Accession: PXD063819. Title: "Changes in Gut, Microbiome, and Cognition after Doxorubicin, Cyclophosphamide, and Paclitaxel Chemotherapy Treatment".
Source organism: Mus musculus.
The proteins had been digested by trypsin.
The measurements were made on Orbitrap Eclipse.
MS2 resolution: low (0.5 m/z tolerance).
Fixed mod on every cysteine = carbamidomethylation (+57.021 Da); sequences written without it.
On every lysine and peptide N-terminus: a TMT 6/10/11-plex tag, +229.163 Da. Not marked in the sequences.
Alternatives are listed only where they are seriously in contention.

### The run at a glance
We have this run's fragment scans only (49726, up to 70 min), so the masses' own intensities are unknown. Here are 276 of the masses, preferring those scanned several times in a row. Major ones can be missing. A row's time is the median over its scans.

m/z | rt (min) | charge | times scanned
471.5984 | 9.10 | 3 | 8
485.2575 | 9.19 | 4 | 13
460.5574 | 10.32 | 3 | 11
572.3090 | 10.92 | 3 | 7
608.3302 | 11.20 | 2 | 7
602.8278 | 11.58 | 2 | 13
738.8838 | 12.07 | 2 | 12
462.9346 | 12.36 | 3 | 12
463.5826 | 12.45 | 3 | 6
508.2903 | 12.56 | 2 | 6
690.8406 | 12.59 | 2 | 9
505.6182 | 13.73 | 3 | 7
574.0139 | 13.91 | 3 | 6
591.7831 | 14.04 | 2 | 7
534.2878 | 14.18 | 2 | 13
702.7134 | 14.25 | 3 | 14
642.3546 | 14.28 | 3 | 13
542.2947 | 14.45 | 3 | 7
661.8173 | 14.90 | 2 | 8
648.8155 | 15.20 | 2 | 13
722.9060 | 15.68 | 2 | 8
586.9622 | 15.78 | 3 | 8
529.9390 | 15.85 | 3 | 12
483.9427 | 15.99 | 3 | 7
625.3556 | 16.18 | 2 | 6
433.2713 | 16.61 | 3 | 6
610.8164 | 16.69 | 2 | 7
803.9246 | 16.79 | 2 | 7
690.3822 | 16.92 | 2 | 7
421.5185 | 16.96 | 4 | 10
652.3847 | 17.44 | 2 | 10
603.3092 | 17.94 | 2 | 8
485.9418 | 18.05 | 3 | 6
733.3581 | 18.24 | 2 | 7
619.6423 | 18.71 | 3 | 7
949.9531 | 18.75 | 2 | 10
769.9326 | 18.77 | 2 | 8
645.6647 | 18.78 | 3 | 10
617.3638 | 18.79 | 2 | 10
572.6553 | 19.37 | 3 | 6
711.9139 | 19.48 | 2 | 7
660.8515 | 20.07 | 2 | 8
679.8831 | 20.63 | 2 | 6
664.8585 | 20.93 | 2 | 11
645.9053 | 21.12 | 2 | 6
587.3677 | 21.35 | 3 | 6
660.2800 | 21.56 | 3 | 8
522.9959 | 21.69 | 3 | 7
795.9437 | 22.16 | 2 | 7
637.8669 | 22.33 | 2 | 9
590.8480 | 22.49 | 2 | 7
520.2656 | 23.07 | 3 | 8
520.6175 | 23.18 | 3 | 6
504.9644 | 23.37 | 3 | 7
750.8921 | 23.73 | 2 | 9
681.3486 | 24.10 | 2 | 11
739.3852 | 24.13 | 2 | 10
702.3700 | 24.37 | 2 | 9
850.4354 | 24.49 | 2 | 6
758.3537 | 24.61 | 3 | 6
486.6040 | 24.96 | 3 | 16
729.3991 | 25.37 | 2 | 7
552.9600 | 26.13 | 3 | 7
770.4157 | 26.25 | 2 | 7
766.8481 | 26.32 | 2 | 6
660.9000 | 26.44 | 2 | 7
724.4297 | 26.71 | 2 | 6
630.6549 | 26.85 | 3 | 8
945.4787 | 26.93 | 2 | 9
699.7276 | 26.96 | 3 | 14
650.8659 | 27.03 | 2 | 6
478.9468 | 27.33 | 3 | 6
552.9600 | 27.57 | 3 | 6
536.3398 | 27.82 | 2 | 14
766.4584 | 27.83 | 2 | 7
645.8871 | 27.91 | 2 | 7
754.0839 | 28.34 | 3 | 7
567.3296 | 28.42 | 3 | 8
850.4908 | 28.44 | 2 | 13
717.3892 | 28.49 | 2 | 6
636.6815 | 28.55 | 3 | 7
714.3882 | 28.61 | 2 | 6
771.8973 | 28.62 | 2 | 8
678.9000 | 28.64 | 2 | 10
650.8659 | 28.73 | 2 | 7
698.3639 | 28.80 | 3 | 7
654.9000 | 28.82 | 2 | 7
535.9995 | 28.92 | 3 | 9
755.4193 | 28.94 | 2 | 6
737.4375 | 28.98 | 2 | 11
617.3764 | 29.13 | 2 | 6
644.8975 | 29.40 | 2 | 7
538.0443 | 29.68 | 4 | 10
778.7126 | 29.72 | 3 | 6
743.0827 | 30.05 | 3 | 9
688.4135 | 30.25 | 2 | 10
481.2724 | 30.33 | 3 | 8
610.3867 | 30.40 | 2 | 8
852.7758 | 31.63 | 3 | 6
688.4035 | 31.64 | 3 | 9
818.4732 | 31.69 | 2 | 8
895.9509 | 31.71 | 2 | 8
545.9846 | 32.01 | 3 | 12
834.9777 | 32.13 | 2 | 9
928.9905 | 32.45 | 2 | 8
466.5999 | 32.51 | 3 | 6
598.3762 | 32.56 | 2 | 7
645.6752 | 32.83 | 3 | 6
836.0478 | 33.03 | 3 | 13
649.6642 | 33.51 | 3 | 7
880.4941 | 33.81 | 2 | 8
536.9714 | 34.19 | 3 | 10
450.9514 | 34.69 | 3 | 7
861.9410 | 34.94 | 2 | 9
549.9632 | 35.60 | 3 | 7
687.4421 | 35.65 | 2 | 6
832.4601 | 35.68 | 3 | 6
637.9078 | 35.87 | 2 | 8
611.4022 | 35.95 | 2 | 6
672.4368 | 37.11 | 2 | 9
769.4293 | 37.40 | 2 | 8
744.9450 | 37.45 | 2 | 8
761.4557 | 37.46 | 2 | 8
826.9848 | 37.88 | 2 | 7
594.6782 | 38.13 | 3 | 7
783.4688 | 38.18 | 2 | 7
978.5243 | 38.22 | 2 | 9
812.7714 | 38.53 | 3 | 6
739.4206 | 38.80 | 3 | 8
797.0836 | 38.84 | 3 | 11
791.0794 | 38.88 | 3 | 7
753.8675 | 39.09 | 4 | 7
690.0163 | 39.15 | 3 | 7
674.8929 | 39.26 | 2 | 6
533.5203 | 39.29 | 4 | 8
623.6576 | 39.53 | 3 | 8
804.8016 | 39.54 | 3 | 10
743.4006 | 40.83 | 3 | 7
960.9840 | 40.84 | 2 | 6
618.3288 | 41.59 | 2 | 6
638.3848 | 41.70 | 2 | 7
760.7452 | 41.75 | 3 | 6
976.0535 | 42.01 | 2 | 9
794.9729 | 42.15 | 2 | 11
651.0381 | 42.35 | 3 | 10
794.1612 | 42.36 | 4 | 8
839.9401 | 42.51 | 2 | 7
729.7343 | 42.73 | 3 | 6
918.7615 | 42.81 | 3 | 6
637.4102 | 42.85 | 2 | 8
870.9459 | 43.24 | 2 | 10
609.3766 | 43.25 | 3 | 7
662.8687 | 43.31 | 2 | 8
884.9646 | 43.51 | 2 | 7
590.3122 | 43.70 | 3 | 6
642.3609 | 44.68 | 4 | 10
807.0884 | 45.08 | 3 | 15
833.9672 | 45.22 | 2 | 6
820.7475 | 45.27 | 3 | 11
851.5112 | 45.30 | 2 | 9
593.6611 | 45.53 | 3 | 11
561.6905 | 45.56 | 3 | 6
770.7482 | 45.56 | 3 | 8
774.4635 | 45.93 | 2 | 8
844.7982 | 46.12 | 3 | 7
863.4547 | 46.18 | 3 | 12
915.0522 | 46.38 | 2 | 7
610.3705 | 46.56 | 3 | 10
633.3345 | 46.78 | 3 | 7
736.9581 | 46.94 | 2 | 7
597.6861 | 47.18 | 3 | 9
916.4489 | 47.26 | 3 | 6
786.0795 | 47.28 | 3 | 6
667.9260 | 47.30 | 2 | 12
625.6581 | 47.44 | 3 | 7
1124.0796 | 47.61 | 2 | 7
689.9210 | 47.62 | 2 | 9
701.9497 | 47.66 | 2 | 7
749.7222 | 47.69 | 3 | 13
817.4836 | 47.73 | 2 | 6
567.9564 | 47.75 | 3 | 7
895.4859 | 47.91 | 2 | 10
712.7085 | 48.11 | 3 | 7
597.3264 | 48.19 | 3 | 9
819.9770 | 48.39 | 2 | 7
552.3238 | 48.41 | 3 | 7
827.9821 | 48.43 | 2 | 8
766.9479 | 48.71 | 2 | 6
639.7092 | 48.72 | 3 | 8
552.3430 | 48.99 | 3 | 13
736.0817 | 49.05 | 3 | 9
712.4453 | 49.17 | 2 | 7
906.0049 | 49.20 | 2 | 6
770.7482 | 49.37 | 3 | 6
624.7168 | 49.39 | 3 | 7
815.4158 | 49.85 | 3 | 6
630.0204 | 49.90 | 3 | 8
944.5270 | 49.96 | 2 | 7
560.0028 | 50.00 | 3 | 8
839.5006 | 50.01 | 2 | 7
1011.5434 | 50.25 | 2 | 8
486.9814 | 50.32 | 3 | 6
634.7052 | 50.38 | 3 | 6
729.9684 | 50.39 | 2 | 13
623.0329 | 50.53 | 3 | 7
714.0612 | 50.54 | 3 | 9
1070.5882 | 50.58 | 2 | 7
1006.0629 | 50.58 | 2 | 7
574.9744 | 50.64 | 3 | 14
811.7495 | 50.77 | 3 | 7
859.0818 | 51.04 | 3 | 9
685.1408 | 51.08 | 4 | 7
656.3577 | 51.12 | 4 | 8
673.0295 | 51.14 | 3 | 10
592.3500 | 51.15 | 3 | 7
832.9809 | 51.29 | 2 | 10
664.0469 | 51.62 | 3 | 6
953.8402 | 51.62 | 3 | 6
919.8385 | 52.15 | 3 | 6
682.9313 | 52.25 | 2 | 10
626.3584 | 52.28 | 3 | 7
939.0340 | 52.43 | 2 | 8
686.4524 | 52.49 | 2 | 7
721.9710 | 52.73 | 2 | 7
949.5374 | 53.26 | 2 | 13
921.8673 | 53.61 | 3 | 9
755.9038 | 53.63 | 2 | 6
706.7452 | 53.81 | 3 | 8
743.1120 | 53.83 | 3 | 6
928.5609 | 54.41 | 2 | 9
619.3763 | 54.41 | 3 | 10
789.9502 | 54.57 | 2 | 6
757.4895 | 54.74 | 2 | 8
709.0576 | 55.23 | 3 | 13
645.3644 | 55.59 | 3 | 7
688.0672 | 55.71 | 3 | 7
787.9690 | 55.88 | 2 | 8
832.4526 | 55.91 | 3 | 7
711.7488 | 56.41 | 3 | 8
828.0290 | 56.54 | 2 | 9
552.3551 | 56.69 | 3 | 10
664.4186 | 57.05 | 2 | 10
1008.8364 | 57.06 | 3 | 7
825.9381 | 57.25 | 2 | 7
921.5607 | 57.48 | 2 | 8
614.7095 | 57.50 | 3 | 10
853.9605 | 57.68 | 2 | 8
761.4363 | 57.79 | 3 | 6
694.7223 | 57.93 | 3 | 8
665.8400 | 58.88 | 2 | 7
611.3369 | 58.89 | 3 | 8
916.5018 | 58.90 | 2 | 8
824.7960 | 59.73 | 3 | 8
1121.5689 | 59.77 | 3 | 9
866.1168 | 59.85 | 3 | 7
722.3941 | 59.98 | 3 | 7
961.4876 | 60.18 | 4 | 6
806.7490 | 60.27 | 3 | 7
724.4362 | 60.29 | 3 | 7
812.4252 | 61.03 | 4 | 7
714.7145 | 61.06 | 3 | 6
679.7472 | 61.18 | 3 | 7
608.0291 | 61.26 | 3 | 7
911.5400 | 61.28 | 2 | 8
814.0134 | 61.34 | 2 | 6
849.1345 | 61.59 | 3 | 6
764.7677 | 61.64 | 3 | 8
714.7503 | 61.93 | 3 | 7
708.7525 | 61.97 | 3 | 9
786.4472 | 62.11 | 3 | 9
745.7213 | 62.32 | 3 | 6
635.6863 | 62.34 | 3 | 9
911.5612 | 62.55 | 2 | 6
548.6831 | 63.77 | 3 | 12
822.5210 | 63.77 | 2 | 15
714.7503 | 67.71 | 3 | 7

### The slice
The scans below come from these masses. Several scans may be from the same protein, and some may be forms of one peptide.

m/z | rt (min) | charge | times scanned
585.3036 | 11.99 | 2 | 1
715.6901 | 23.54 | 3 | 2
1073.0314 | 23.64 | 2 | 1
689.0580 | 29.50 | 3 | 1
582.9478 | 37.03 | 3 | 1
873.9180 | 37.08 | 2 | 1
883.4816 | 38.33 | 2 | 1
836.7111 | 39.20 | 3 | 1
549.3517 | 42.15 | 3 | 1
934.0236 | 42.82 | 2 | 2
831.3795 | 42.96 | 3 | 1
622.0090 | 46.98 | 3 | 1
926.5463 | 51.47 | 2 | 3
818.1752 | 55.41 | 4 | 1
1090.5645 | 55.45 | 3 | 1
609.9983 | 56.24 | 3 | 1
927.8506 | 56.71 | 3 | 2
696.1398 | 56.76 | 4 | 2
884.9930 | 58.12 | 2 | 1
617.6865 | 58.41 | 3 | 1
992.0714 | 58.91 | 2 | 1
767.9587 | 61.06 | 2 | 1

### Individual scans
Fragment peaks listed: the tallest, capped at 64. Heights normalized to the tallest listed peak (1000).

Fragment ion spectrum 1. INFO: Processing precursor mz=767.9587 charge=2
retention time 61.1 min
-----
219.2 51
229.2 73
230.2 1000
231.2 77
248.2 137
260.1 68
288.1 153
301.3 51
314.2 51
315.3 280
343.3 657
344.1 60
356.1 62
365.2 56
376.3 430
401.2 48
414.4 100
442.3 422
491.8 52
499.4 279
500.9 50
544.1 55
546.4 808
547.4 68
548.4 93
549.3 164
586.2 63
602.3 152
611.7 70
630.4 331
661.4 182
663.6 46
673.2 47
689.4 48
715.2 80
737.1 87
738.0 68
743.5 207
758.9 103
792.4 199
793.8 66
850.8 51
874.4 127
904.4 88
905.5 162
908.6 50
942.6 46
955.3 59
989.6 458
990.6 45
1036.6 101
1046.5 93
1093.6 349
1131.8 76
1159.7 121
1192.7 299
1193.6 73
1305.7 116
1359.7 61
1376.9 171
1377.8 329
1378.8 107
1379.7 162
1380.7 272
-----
Annotation: 376.3 = y1 +K; 546.4 = y3 +GL; 661.4 = y4 +D; 792.4 = y5 +M; 905.5 = y6 +L; 1036.6 = y7 +M; 1093.6 = y8 +G; 1192.7 = y9 +V; 343.3 = b1 +L; 442.3 = b2 +V; 499.4 = b3 +G; 630.4 = b4 +M; 743.5 = b5 +L; 989.6 = b7 +MD; 1046.5 = b8 +G; 1159.7 = b9 +L; 315.3 = a1; 414.4 = a2; 758.9 = precursor-H2O 2+; 990.6 = b7 13C; 1193.6 = y9 13C
Best hit: LVGMLMDGLK (0.99)

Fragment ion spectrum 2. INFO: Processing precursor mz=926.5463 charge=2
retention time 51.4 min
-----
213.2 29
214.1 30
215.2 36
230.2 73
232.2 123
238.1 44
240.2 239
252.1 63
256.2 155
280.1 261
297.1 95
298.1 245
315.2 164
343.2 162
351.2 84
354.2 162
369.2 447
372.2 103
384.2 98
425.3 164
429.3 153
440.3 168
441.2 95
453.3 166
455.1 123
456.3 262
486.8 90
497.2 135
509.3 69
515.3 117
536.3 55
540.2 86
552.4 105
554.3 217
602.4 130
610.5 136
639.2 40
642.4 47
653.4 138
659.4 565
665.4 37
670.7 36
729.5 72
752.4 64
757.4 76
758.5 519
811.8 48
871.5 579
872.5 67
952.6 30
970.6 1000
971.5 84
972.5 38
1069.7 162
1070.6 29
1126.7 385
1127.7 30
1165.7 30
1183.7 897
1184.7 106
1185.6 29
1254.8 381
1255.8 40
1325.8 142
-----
Annotation: 232.2 = y2 +GR; 497.2 = y5 +APP; 554.3 = y6 +G; 871.5 = b4; 214.1 = y2-H2O; 215.2 = y2-NH3; 536.3 = y6-H2O; 872.5 = b4 13C
Best hit: KAGRAGVEAGAPPGR (0.60)

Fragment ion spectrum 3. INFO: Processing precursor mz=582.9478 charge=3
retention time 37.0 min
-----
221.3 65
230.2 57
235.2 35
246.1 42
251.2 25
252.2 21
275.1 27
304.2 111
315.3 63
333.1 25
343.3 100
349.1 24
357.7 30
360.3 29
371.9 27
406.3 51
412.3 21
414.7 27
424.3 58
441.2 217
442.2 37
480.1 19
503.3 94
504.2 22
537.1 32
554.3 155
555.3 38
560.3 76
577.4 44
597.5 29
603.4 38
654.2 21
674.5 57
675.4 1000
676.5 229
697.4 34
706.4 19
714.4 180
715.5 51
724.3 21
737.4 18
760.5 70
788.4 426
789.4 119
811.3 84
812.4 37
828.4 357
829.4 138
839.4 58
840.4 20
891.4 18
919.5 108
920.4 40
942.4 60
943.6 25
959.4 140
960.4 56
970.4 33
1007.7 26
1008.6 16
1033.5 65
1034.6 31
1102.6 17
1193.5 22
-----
Annotation: 304.2 = y2 +ER; 441.2 = y3 +H; 221.3 = y3 2+; 554.3 = y4 +L; 714.4 = y5 +C; 357.7 = y5 2+; 828.4 = y6 +N; 414.7 = y6 2+; 959.4 = y7 +M; 343.3 = b1 +L; 503.3 = b2 +C; 560.3 = b3 +G; 675.4 = b4 +D; 788.4 = b5 +L; 919.5 = b6 +M; 1033.5 = b7 +N; 1193.5 = b8 +C; 597.5 = b8 2+; 811.3 = y6-NH3; 942.4 = y7-NH3; 315.3 = a1; 760.5 = a5; 442.2 = y3 13C; 504.2 = b2 13C; 555.3 = y4 13C; 676.5 = b4 13C; 715.5 = y5 13C; 789.4 = b5 13C; 812.4 = y6-NH3 13C; 829.4 = y6 13C; 920.4 = b6 13C; 943.6 = y7-NH3 13C; 960.4 = y7 13C; 1034.6 = b7 13C
Best hit: LCGDLMNCLHER (0.99)

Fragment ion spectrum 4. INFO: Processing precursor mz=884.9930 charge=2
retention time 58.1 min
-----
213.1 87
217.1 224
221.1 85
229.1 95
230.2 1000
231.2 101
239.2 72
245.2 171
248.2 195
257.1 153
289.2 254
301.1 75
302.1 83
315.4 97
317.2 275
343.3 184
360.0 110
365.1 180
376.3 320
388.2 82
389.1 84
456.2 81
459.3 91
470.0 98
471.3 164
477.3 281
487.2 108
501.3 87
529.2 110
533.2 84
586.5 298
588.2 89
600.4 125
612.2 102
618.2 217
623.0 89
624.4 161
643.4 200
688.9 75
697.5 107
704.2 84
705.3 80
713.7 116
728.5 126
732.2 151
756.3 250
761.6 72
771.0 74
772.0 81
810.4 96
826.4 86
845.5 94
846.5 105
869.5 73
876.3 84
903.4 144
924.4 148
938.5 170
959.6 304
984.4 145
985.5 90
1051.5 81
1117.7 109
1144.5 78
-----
Annotation: 376.3 = y1 +K; 477.3 = y2 +T; 624.4 = y3 +F; 810.4 = y4 +W; 924.4 = y5 +N; 317.2 = b1 +S; 618.2 = b4 +PFG; 732.2 = b5 +N; 845.5 = b6 +L; 959.6 = b7 +N; 459.3 = y2-H2O; 600.4 = b4-H2O; 289.2 = a1; 533.2 = a3
Best hit: SPFGNLNWFTK (0.99)

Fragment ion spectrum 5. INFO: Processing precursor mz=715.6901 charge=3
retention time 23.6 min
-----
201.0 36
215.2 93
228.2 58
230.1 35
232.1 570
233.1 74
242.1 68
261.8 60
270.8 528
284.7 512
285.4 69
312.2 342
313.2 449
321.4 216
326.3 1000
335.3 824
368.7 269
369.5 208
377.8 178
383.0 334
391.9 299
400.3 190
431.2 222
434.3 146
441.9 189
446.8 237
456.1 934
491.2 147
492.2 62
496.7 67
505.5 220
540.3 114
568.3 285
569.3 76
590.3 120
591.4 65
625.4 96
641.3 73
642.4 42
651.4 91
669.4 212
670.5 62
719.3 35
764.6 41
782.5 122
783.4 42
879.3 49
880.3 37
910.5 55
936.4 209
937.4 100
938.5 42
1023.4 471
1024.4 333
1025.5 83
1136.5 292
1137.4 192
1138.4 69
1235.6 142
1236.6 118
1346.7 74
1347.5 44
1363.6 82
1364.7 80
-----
Annotation: 232.1 = y2 +GR; 434.3 = y4 +SD; 491.2 = y5 +G; 590.3 = y6 +V; 719.3 = y7 +E; 879.3 = y8 +C; 936.4 = y9 +G; 1023.4 = y10 +S; 1136.5 = y11 +I; 1235.6 = y12 +V; 1363.6 = y13 +Q; 431.2 = b3 +GGS; 568.3 = b4 +H; 284.7 = b4 2+; 669.4 = b5 +T; 335.3 = b5 2+; 782.5 = b6 +I; 391.9 = b6 2+; 910.5 = b7 +Q; 456.1 = b7 2+; 505.5 = b8 2+ +V; 215.2 = y2-NH3; 1346.7 = y13-NH3; 651.4 = b5-H2O; 540.3 = a4; 641.3 = a5; 492.2 = y5 13C; 569.3 = b4 13C; 670.5 = b5 13C; 783.4 = b6 13C; 937.4 = y9 13C; 1024.4 = y10 13C; 1137.4 = y11 13C; 1236.6 = y12 13C; 1347.5 = y13-NH3 13C; 1364.7 = y13 13C
Best hit: GGSHTIQVISGCEVGSDGR (0.99)

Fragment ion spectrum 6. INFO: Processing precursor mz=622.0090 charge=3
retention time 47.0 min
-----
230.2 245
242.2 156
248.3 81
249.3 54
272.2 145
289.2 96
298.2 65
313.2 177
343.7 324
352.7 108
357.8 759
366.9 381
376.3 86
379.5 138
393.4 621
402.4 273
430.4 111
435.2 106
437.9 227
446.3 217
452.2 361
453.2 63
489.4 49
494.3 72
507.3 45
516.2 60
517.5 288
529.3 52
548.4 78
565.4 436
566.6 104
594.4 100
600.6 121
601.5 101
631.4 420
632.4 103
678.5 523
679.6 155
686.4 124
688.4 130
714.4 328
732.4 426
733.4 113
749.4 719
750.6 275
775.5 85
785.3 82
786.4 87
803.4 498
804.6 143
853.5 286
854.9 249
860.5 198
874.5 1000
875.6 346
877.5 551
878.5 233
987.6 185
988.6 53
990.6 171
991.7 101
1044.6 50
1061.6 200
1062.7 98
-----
Annotation: 289.2 = y2 +NR; 452.2 = y3 +Y; 565.4 = y4 +L; 678.5 = y5 +I; 749.4 = y6 +A; 877.5 = y7 +Q; 990.6 = y8 +L; 1061.6 = y9 +A; 446.3 = b2 +TD; 631.4 = b4 +AN; 732.4 = b5 +T; 366.9 = b5 2+; 803.4 = b6 +A; 874.5 = b7 +A; 437.9 = b7 2+; 987.6 = b8 +L; 494.3 = b8 2+; 272.2 = y2-NH3; 435.2 = y3-NH3; 548.4 = y4-NH3; 860.5 = y7-NH3; 1044.6 = y9-NH3; 714.4 = b5-H2O; 786.4 = b6-NH3; 489.4 = a3; 775.5 = a6; 453.2 = y3 13C; 632.4 = b4 13C; 679.6 = y5 13C; 733.4 = b5 13C; 750.6 = y6 13C; 804.6 = b6 13C; 875.6 = b7 13C; 878.5 = y7 13C; 988.6 = b8 13C; 991.7 = y8 13C; 1062.7 = y9 13C
Best hit: TDANTAALQAILYNR (0.99)

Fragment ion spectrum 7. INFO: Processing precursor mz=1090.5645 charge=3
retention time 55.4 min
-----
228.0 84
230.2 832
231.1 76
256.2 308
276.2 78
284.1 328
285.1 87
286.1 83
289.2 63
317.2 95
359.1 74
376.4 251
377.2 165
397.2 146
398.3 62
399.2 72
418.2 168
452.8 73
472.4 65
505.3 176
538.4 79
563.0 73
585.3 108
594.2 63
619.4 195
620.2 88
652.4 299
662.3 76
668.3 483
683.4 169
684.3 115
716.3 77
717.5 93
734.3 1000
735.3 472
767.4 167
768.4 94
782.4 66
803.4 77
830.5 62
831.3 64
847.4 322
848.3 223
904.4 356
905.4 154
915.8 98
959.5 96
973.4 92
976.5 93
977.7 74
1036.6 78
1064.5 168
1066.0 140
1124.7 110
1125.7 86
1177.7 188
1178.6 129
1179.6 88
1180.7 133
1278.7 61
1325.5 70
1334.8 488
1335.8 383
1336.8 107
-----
Annotation: 376.4 = y1 +K; 652.4 = y3 +FE; 767.4 = y4 +D; 1124.7 = y5 +K; 563.0 = y5 2+; 1334.8 = y7 +PI; 717.5 = y8 2+ +V; 915.8 = y11 2+ +PWI; 973.4 = y12 2+ +D; 317.2 = b1 +S; 418.2 = b2 +T; 734.3 = b5 +SND; 847.4 = b6 +L; 904.4 = b7 +G; 452.8 = b7 2+; 1064.5 = b8 +C; 1325.5 = b10 +TC; 716.3 = b5-H2O; 830.5 = b6-NH3; 959.5 = b15-H2O 2+; 289.2 = a1; 505.3 = b3 or y2; 619.4 = b4 or y6 2+; 735.3 = b5 13C; 768.4 = y4 13C; 848.3 = b6 13C; 905.4 = b7 13C; 1125.7 = y5 13C; 1335.8 = y7 13C
Best hit: STSNDLGCTCDPWIVPIKDFEK (0.99)

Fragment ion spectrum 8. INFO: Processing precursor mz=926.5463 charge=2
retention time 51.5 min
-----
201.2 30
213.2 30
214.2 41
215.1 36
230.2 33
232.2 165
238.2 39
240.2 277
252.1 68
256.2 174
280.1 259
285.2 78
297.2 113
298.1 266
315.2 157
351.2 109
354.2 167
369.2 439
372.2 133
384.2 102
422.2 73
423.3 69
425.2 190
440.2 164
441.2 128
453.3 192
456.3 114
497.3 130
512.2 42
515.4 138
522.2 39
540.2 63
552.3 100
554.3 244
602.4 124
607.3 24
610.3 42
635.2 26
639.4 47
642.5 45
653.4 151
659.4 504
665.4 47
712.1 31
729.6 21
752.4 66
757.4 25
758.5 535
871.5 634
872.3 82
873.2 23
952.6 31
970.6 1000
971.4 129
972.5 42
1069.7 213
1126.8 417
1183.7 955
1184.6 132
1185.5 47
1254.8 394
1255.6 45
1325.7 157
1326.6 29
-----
Annotation: 232.2 = y2 +GR; 497.3 = y5 +APP; 554.3 = y6 +G; 871.5 = b4; 214.2 = y2-H2O; 607.3 = y7-H2O; 872.3 = b4 13C
Best hit: KAGRAGVEAGAPPGR (0.65)

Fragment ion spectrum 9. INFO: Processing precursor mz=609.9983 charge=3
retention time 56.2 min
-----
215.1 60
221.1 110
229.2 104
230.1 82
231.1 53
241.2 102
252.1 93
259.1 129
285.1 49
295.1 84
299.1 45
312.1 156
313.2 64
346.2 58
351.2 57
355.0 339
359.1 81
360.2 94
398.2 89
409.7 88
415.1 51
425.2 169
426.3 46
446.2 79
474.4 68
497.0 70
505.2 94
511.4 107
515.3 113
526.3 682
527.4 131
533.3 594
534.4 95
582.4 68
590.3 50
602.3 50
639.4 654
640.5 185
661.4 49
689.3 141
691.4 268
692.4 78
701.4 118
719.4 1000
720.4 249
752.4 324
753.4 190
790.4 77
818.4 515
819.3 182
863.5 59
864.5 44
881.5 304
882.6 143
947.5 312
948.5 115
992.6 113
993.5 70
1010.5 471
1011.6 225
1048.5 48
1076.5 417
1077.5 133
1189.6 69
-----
Annotation: 312.1 = y2 +HR; 425.2 = y3 +L; 526.3 = y4 +T; 639.4 = y5 +L; 752.4 = y6 +L; 881.5 = y7 +E; 1010.5 = y8 +E; 359.1 = b1 +E; 446.2 = b2 +S; 533.3 = b3 +S; 719.4 = b4 +W; 360.2 = b4 2+; 818.4 = b5 +V; 409.7 = b5 2+; 947.5 = b6 +E; 474.4 = b6 2+; 1076.5 = b7 +E; 1189.6 = b8 +L; 295.1 = y2-NH3; 863.5 = y7-H2O; 992.6 = y8-H2O; 515.3 = b3-H2O; 701.4 = b4-H2O; 505.2 = a3; 691.4 = a4; 426.3 = y3 13C; 527.4 = y4 13C; 534.4 = b3 13C; 640.5 = y5 13C; 720.4 = b4 13C; 753.4 = y6 13C; 819.3 = b5 13C; 882.6 = y7 13C; 948.5 = b6 13C; 1011.6 = y8 13C; 1077.5 = b7 13C
Best hit: ESSWVEELLTLHR (0.99)

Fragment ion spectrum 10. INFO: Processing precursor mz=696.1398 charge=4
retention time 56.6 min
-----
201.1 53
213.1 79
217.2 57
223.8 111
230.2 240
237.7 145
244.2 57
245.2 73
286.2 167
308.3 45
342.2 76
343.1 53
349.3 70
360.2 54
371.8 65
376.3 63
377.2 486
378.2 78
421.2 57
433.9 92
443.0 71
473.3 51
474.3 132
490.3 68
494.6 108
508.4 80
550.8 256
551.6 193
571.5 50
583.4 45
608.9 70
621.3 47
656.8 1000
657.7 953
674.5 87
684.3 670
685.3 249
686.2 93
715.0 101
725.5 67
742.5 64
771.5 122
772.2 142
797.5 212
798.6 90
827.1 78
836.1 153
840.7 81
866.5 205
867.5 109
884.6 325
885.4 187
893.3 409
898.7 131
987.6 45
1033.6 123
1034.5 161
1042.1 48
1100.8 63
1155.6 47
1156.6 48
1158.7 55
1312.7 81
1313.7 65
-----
Annotation: 742.5 = y4; 371.8 = y4 2+; 987.6 = y6 +MN; 494.6 = y6 2+; 1100.8 = y7 +L; 550.8 = y7 2+; 1312.7 = y9 +PD; 771.5 = y11 2+ +ND; 836.1 = y12 2+ +E; 893.3 = y13 2+ +N; 377.2 = b1 +F; 474.3 = b2 +P; 237.7 = b2 2+; 571.5 = b3 +P; 286.2 = b3 2+; 684.3 = b4 +L; 797.5 = b5 +I; 884.6 = b6 +S; 725.5 = y4-NH3; 827.1 = y12-H2O 2+; 866.5 = b6-H2O; 349.3 = a1; 378.2 = b1 13C; 685.3 = b4 13C; 798.6 = b5 13C; 867.5 = b6-H2O 13C; 885.4 = b6 13C; 1313.7 = y9 13C
Best hit: FPPLISINENDPDLMNPIKR (0.99)

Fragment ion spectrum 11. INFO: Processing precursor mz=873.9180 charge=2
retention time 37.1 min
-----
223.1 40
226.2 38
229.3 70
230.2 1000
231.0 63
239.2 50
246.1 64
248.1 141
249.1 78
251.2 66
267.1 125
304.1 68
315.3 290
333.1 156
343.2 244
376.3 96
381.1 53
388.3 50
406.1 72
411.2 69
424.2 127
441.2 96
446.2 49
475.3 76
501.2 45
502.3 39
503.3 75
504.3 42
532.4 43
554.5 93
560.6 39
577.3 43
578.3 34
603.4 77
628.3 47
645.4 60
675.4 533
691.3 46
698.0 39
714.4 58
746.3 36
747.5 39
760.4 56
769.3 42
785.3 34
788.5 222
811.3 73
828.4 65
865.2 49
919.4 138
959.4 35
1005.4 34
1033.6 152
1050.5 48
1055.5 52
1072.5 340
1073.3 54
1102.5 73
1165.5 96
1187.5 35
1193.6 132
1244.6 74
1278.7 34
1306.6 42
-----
Same neutral mass as scan 3, at another charge and at about the same time. Recurring here: scan 3's b7, b8, y2, y3, y4, y5, y6 and y7.
Annotation: 304.1 = y2 +ER; 441.2 = y3 +H; 554.5 = y4 +L; 714.4 = y5 +C; 828.4 = y6 +N; 959.4 = y7 +M; 1072.5 = y8 +L; 1187.5 = y9 +D; 1244.6 = y10 +G; 343.2 = b1 +L; 503.3 = b2 +C; 675.4 = b4 +GD; 788.5 = b5 +L; 919.4 = b6 +M; 1033.6 = b7 +N; 1193.6 = b8 +C; 1306.6 = b9 +L; 424.2 = y3-NH3; 811.3 = y6-NH3; 1055.5 = y8-NH3; 315.3 = a1; 475.3 = a2; 532.4 = a3; 760.4 = a5; 1165.5 = a8; 1073.3 = y8 13C
Best hit: LCGDLMNCLHER (0.99)

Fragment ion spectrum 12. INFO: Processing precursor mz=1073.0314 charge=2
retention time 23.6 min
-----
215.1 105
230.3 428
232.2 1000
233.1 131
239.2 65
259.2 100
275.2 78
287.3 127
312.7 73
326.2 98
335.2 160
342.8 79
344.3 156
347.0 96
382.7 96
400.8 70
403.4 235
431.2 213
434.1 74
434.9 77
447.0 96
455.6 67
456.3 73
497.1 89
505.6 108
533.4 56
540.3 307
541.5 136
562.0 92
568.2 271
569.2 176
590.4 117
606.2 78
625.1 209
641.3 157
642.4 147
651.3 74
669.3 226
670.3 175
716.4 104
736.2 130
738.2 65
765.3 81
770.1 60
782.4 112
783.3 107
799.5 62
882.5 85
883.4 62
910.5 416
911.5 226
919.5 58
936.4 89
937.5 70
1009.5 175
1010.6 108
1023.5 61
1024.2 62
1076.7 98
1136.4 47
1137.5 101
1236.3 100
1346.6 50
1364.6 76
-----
The same neutral mass as scan 5, in a different charge state and at about the same time. Recurring here: scan 5's b6, b7, y2, y4, y6, y9, y10 and y11.
Annotation: 232.2 = y2 +GR; 347.0 = y3 +D; 434.1 = y4 +S; 590.4 = y6 +VG; 936.4 = y9 +GCE; 1023.5 = y10 +S; 1136.4 = y11 +I; 287.3 = b1 +G; 344.3 = b2 +G; 431.2 = b3 +S; 568.2 = b4 +H; 669.3 = b5 +T; 782.4 = b6 +I; 910.5 = b7 +Q; 1009.5 = b8 +V; 562.0 = b9 2+ +I; 215.1 = y2-NH3; 919.5 = y9-NH3; 1346.6 = y13-NH3; 326.2 = b2-H2O; 651.3 = b5-H2O; 259.2 = a1; 403.4 = a3; 540.3 = a4; 641.3 = a5; 882.5 = a7; 911.5 = b7 13C; 1010.6 = b8 13C
Best hit: GGSHTIQVISGCEVGSDGR (0.99)

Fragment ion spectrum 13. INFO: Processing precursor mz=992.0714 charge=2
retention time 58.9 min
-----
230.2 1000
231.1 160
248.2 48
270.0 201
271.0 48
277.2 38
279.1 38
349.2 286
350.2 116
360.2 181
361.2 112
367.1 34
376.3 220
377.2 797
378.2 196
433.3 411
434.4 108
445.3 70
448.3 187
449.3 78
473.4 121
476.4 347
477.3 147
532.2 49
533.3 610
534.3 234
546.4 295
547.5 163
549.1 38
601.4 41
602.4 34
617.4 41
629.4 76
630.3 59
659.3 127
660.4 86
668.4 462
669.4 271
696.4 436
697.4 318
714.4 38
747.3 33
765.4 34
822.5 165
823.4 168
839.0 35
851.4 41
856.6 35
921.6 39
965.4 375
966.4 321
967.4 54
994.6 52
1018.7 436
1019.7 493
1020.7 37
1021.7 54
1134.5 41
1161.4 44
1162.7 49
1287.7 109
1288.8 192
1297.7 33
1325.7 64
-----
Annotation: 376.3 = y1 +K; 433.3 = y2 +G; 546.4 = y3 +L; 659.3 = y4 +L; 921.6 = y6 +VY; 1018.7 = y7 +P; 1287.7 = y10 +PGD; 377.2 = b1 +F; 476.4 = b2 +V; 533.3 = b3 +G; 696.4 = b4 +Y; 965.4 = b7 +PGD; 349.2 = a1; 448.3 = a2; 668.4 = a4; 765.4 = a5; 822.5 = y5 or a6; 378.2 = b1 13C; 434.4 = y2 13C; 477.3 = b2 13C; 534.3 = b3 13C
Best hit: FVGYPGDPVYLLGK (0.99)

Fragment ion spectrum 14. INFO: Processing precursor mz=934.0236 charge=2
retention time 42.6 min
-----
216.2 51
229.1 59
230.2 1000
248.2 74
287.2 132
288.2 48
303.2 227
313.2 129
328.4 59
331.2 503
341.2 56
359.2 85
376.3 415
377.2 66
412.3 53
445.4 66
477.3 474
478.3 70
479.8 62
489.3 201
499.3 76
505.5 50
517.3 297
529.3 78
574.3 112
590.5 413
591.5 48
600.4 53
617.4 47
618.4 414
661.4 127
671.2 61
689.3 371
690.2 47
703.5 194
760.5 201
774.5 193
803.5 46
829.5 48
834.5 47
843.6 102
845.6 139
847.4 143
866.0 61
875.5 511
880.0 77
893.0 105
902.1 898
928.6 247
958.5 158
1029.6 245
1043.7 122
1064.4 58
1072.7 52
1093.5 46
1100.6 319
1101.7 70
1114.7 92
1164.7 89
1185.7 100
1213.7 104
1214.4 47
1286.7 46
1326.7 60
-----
Annotation: 376.3 = y1 +K; 477.3 = y2 +T; 590.5 = y3 +I; 703.5 = y4 +L; 774.5 = y5 +A; 845.6 = y6 +A; 331.2 = b1 +T; 517.3 = b2 +W; 618.4 = b3 +T; 689.3 = b4 +A; 760.5 = b5 +A; 875.5 = b6 +D; 1093.5 = b8 +M[Oxidation]A; 1164.7 = b9 +A; 359.2 = y1-NH3; 499.3 = b2-H2O; 600.4 = b3-H2O; 303.2 = a1; 489.3 = a2; 661.4 = a4; 377.2 = y1 13C; 478.3 = y2 13C; 591.5 = y3 13C; 690.2 = b4 13C
Best hit: TWTAADM[Oxidation]AALITK (0.99)

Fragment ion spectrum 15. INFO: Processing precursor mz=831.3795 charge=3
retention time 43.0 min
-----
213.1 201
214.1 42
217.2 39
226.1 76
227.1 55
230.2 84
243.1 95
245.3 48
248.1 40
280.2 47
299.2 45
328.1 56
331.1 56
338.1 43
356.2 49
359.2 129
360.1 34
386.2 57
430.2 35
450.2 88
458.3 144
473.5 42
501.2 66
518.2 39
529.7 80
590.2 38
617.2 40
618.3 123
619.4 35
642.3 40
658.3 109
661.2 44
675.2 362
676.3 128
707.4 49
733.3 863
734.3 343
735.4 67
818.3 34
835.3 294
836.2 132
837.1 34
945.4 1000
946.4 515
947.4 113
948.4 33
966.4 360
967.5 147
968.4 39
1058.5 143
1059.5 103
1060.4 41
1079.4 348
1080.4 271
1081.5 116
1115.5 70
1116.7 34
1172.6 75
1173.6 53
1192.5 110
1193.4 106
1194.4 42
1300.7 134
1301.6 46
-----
Annotation: 450.2 = y3 +CDR; 675.2 = y5 +PQ; 835.3 = y6 +C; 966.4 = y7 +M; 1079.4 = y8 +L; 1192.5 = y9 +I; 359.2 = b1 +E; 458.3 = b2 +V; 618.3 = b3 +C; 733.3 = b4 +D; 945.4 = b6 +PD; 1058.5 = b7 +I; 1115.5 = b8 +G; 1172.6 = b9 +G; 1300.7 = b10 +Q; 707.4 = b11 2+ +I; 658.3 = y5-NH3; 818.3 = y6-NH3; 430.2 = a2; 590.2 = a3; 360.1 = b1 13C; 619.4 = b3 13C; 676.3 = y5 13C; 734.3 = b4 13C; 836.2 = y6 13C; 946.4 = b6 13C; 967.5 = y7 13C; 1059.5 = b7 13C; 1080.4 = y8 13C; 1116.7 = b8 13C; 1173.6 = b9 13C; 1301.6 = b10 13C
Best hit: EVCDPDIGGQILMCPQCDR (0.99)

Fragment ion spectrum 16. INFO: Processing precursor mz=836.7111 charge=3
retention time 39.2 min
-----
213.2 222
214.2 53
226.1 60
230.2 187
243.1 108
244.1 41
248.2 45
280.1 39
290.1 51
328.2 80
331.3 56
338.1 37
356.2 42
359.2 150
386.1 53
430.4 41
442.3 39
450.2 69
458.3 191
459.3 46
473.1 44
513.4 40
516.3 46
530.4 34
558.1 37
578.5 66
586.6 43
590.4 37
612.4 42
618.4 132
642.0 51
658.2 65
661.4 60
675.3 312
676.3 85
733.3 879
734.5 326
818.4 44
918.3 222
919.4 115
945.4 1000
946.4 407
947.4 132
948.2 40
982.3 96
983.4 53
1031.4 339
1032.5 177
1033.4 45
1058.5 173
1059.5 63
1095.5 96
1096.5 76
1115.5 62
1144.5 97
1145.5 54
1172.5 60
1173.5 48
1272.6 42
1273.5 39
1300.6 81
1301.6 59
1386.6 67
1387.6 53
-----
Against scan 15, the neutral mass is about 15.99 Da heavier. Shared peaks include scan 15's b4, b6, b7, b8, b9, b10, y3 and y5. Shifted by that mass: scan 15's y7 to 982.3, y8 to 1095.5.
Annotation: 290.1 = y2 +DR; 450.2 = y3 +C; 675.3 = y5 +PQ; 338.1 = y5 2+; 982.3 = y7 +M[Oxidation]C; 1095.5 = y8 +L; 359.2 = b1 +E; 458.3 = b2 +V; 618.4 = b3 +C; 733.3 = b4 +D; 945.4 = b6 +PD; 1058.5 = b7 +I; 1115.5 = b8 +G; 1172.5 = b9 +G; 1300.6 = b10 +Q; 658.2 = y5-NH3; 331.3 = a1; 430.4 = a2; 590.4 = a3; 1144.5 = a9; 459.3 = b2 13C; 676.3 = y5 13C; 946.4 = b6 13C; 983.4 = y7 13C; 1059.5 = b7 13C; 1096.5 = y8 13C; 1173.5 = b9 13C; 1301.6 = b10 13C
Best hit: EVCDPDIGGQILM[Oxidation]CPQCDR (0.99)

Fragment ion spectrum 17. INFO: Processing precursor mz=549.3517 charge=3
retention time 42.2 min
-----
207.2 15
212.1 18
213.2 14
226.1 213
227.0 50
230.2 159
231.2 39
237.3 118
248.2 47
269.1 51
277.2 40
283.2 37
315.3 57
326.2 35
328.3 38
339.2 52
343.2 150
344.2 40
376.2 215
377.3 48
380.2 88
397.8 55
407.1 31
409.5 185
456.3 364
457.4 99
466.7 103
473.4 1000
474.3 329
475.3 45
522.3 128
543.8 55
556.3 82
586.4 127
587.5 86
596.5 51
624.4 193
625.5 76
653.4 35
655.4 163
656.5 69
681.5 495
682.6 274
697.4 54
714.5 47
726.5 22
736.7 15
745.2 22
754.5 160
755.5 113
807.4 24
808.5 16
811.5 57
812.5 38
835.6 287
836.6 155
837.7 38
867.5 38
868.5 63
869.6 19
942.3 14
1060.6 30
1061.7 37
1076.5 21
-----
Annotation: 376.2 = y1 +K; 473.4 = y2 +P; 237.3 = y2 2+; 586.4 = y3 +L; 714.5 = y4 +Q; 811.5 = y5 +P; 868.5 = y6 +G; 343.2 = b1 +L; 456.3 = b2 +L; 624.4 = b4 +PA; 681.5 = b5 +G; 835.6 = b7 +PG; 466.7 = b8 2+ +P; 1060.6 = b9 +Q; 697.4 = y4-NH3; 409.5 = b7-H2O 2+; 315.3 = a1; 653.4 = a5; 522.3 = b9-H2O 2+ or b9-NH3 2+; 377.3 = y1 13C; 457.4 = b2 13C; 474.3 = y2 13C; 625.5 = b4 13C; 682.6 = b5 13C; 812.5 = y5 13C; 836.6 = b7 13C; 869.6 = y6 13C
Best hit: LLPAGPGPQLPK (0.99)

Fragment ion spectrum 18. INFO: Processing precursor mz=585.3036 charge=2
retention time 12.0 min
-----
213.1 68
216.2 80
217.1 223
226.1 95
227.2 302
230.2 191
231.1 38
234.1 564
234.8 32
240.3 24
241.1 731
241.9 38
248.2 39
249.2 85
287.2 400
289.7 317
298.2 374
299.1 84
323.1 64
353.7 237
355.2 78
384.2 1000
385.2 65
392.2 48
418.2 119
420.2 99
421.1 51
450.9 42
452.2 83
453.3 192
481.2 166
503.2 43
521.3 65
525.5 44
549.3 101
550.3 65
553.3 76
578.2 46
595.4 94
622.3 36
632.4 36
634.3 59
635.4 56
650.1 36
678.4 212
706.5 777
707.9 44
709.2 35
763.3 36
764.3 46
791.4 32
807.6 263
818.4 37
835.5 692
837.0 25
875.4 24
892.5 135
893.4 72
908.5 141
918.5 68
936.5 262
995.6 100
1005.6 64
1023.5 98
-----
Annotation: 234.1 = y2 +SQ; 287.2 = b1 +G; 384.2 = b2 +P; 481.2 = b3 +P; 578.2 = b4 +P; 706.5 = b5 +Q; 835.5 = b6 +E; 936.5 = b7 +T; 1023.5 = b8 +S; 216.2 = y2-H2O; 217.1 = y2-NH3; 818.4 = b6-NH3; 918.5 = b7-H2O; 1005.6 = b8-H2O; 453.3 = a3; 678.4 = a5; 908.5 = a7; 995.6 = a8; 385.2 = b2 13C
Best hit: GPPPQETSQ (0.99)

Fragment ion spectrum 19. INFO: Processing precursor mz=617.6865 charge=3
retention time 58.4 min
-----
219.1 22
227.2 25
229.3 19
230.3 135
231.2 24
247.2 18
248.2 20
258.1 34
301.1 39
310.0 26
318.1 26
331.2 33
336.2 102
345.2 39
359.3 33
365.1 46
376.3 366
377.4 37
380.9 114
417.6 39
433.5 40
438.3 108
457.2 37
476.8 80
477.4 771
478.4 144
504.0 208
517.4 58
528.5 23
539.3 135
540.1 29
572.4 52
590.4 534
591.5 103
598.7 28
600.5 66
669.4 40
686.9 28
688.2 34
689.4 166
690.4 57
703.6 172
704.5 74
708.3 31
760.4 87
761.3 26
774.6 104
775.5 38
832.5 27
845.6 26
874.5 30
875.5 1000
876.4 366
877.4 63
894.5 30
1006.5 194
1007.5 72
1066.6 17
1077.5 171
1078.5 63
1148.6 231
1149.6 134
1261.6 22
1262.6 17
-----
Compared with scan 14, the neutral mass is about 15.99 Da lighter. The peaks in common include that scan's b5, b6, y1, y2, y3, y4, y5 and y6. Moved by the same mass: that scan's b8 to 1077.5, b9 to 1148.6.
Annotation: 376.3 = y1 +K; 477.4 = y2 +T; 590.4 = y3 +I; 703.6 = y4 +L; 774.6 = y5 +A; 845.6 = y6 +A; 331.2 = b1 +T; 517.4 = b2 +W; 689.4 = b4 +TA; 760.4 = b5 +A; 380.9 = b5 2+; 875.5 = b6 +D; 438.3 = b6 2+; 1006.5 = b7 +M; 504.0 = b7 2+; 1077.5 = b8 +A; 539.3 = b8 2+; 1148.6 = b9 +A; 1261.6 = b10 +L; 359.3 = y1-NH3; 572.4 = y3-H2O; 377.4 = y1 13C; 478.4 = y2 13C; 591.5 = y3 13C; 690.4 = b4 13C; 704.5 = y4 13C; 761.3 = b5 13C; 775.5 = y5 13C; 876.4 = b6 13C; 1007.5 = b7 13C; 1078.5 = b8 13C; 1149.6 = b9 13C; 1262.6 = b10 13C
Best hit: TWTAADMAALITK (0.99)

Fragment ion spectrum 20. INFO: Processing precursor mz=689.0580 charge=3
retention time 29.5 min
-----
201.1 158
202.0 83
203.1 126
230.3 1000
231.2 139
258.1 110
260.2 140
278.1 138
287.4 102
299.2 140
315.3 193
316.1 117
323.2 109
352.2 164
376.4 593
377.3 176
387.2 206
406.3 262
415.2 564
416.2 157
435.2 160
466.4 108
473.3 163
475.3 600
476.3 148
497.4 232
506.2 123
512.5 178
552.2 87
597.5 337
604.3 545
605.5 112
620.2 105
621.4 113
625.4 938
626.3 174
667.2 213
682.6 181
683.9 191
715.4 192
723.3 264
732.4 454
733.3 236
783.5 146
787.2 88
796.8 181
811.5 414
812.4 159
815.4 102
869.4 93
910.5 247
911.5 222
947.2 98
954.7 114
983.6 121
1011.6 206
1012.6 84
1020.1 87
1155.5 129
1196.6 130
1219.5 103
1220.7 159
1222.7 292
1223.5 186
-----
Annotation: 376.4 = y1 +K; 475.3 = y2 +V; 604.3 = y3 +E; 732.4 = y4 +Q; 869.4 = y5 +H; 435.2 = y5 2+; 983.6 = y6 +N; 1155.5 = y8 +TA; 415.2 = b2 +GQ; 512.5 = b3 +P; 625.4 = b4 +I; 811.5 = b5 +W; 910.5 = b6 +V; 1011.6 = b7 +T; 506.2 = b7 2+; 1196.6 = b9 +AN; 667.2 = b10 2+ +H; 715.4 = y4-NH3; 497.4 = b7-H2O 2+; 387.2 = a2; 377.3 = y1 13C; 416.2 = b2 13C; 476.3 = y2 13C; 605.5 = y3 13C; 626.3 = b4 13C; 733.3 = y4 13C; 812.4 = b5 13C; 1012.6 = b7 13C
Best hit: GQPIWVTANHQEVK (0.99)

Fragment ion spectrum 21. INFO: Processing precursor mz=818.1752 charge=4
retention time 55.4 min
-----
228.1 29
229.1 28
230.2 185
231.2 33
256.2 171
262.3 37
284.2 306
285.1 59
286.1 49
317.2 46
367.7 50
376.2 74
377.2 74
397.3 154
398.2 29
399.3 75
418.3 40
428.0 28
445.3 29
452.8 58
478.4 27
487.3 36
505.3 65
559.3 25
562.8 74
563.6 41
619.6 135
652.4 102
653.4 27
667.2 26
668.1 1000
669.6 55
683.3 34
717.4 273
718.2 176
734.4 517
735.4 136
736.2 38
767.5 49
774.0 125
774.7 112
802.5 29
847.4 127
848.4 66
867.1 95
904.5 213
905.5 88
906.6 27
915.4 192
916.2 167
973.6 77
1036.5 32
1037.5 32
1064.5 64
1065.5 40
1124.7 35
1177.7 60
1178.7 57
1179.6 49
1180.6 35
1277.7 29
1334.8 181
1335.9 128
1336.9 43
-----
Same neutral mass as scan 7, at another charge and at about the same time. Recurring here: that scan's b7, b8, y1, y3, y4, y5, y7 and y11 2+.
Annotation: 376.2 = y1 +K; 652.4 = y3 +FE; 767.5 = y4 +D; 1124.7 = y5 +K; 619.6 = y6 2+ +I; 1334.8 = y7 +P; 668.1 = y7 2+; 774.0 = y9 2+ +IV; 867.1 = y10 2+ +W; 915.4 = y11 2+ +P; 317.2 = b1 +S; 418.3 = b2 +T; 734.4 = b5 +SND; 847.4 = b6 +L; 904.5 = b7 +G; 1064.5 = b8 +C; 1036.5 = a8; 717.4 = y8 2+ or b5-NH3; 653.4 = y3 13C; 735.4 = b5 13C; 848.4 = b6 13C; 905.5 = b7 13C; 1065.5 = b8 13C; 1335.9 = y7 13C
Best hit: STSNDLGCTCDPWIVPIKDFEK (0.99)

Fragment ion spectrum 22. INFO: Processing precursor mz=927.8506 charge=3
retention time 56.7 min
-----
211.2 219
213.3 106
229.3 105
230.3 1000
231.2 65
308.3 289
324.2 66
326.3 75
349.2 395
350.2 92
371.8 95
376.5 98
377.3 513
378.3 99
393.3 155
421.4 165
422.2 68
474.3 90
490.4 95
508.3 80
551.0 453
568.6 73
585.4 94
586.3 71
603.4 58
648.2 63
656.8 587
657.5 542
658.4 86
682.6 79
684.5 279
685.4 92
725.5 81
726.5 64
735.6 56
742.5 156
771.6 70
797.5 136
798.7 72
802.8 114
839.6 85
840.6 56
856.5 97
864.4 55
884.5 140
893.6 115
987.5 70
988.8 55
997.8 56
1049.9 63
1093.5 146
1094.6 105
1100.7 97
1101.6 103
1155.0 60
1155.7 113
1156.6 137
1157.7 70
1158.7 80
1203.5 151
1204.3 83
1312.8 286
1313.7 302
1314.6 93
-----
The same neutral mass as scan 10, at another charge and at about the same time. Shared peaks include that scan's b6, y4, y4 2+, y6, y7, y7 2+, y9 and y11 2+.
Annotation: 742.5 = y4; 371.8 = y4 2+; 987.5 = y6 +MN; 1100.7 = y7 +L; 551.0 = y7 2+; 1312.8 = y9 +PD; 771.6 = y11 2+ +ND; 1049.9 = y16 2+; 1155.0 = y18 2+ +PL; 1203.5 = y19 2+ +P; 802.8 = y19 3+; 377.3 = b1 +F; 474.3 = b2 +P; 684.5 = b4 +PL; 797.5 = b5 +I; 884.5 = b6 +S; 997.8 = b7 +I; 735.6 = b11 2+; 725.5 = y4-NH3; 839.6 = y5-NH3; 349.2 = a1; 856.5 = y5 or a6; 378.3 = b1 13C; 685.4 = b4 13C; 840.6 = y5-NH3 13C
Best hit: FPPLISINENDPDLMNPIKR (0.99)

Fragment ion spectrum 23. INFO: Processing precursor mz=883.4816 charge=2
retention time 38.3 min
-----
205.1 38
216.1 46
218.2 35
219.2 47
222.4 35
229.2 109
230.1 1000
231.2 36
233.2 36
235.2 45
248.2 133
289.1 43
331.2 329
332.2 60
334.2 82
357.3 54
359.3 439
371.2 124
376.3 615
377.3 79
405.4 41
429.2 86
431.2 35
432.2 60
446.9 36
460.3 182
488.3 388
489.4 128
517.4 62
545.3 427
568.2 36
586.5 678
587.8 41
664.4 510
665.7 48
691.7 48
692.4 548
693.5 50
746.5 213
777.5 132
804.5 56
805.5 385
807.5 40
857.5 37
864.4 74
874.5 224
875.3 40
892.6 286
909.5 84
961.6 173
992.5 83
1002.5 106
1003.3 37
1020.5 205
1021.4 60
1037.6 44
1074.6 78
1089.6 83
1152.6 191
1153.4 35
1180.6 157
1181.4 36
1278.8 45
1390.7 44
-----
Annotation: 376.3 = y1 +K; 489.4 = y2 +I; 586.5 = y3 +P; 746.5 = y4 +C; 961.6 = y6 +SQ; 1074.6 = y7 +L; 1278.8 = y9 +GF; 359.3 = b1 +E; 488.3 = b2 +E; 545.3 = b3 +G; 692.4 = b4 +F; 805.5 = b5 +L; 892.6 = b6 +S; 1020.5 = b7 +Q; 1180.6 = b8 +C; 1390.7 = b10 +PI; 857.5 = y5-NH3; 1002.5 = b7-H2O; 331.2 = a1; 460.3 = a2; 517.4 = a3; 664.4 = a4; 777.5 = a5; 864.4 = a6; 992.5 = a7; 1152.6 = a8; 377.3 = y1 13C; 693.5 = b4 13C; 1003.3 = b7-H2O 13C; 1021.4 = b7 13C; 1181.4 = b8 13C
Best hit: EEGFLSQCPIK (0.99)

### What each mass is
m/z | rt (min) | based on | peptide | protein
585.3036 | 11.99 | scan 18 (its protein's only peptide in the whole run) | GPPPQETSQ | Myh11 (rests on one peptide)
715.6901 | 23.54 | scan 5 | GGSHTIQVISGCEVGSDGR | H2-K1
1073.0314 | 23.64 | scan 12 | GGSHTIQVISGCEVGSDGR | H2-K1
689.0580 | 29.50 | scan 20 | GQPIWVTANHQEVK | Enpp1
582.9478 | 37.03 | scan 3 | LCGDLMNCLHER | Pacsin2
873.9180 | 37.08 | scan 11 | LCGDLMNCLHER | Pacsin2
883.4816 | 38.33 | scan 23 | EEGFLSQCPIK | Enpp1
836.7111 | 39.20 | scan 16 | EVCDPDIGGQILM[Oxidation]CPQCDR | Ano6
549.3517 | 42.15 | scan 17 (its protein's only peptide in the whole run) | LLPAGPGPQLPK | Dennd2d (rests on one peptide)
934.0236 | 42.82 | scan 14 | TWTAADM[Oxidation]AALITK | H2-K1 (or a close relative)
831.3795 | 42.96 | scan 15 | EVCDPDIGGQILMCPQCDR | Ano6
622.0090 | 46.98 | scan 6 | TDANTAALQAILYNR | Mtnd5
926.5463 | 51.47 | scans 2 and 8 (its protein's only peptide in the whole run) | KAGRAGVEAGAPPGR (uncertain) | Slc30a1, if the peptide is right (rests on one peptide)
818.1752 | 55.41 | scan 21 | STSNDLGCTCDPWIVPIKDFEK | Enpp1
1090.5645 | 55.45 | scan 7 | STSNDLGCTCDPWIVPIKDFEK | Enpp1
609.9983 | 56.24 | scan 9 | ESSWVEELLTLHR | Enpp1
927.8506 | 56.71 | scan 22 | FPPLISINENDPDLMNPIKR | Mtnd5
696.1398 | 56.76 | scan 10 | FPPLISINENDPDLMNPIKR | Mtnd5
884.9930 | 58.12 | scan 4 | SPFGNLNWFTK | Ano6
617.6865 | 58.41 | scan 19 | TWTAADMAALITK | H2-K1 (or a close relative)
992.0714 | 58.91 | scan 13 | FVGYPGDPVYLLGK | Ano6
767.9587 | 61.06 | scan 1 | LVGMLMDGLK | Enpp1

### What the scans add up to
- Scans 1, 7, 9, 20, 21 and 23: 5 peptides of Ectonucleotide pyrophosphatase/phosphodiesterase family member 1 (Enpp1, P06802). These scans cover residues 285-298, 381-390, 589-621 and 855-867 of its 906 residues.
- Scans 4, 13, 15 and 16: 3 peptides of Anoctamin-6 (Ano6, Q6P9J9). These scans cover residues 157-167, 336-354 and 577-590 of its 911 residues.
- Scans 5, 12, 14 and 19: 2 peptides of H-2 class I histocompatibility antigen, K-B alpha chain (H2-K1, P01901). These scans cover residues 111-129 and 153-165 of its 369 residues. 1 of the peptides could also come from a close relative.
- Scans 6, 10 and 22: 2 peptides of NADH-ubiquinone oxidoreductase chain 5 (Mtnd5, P03921). These scans cover residues 162-176 and 437-456 of its 607 residues.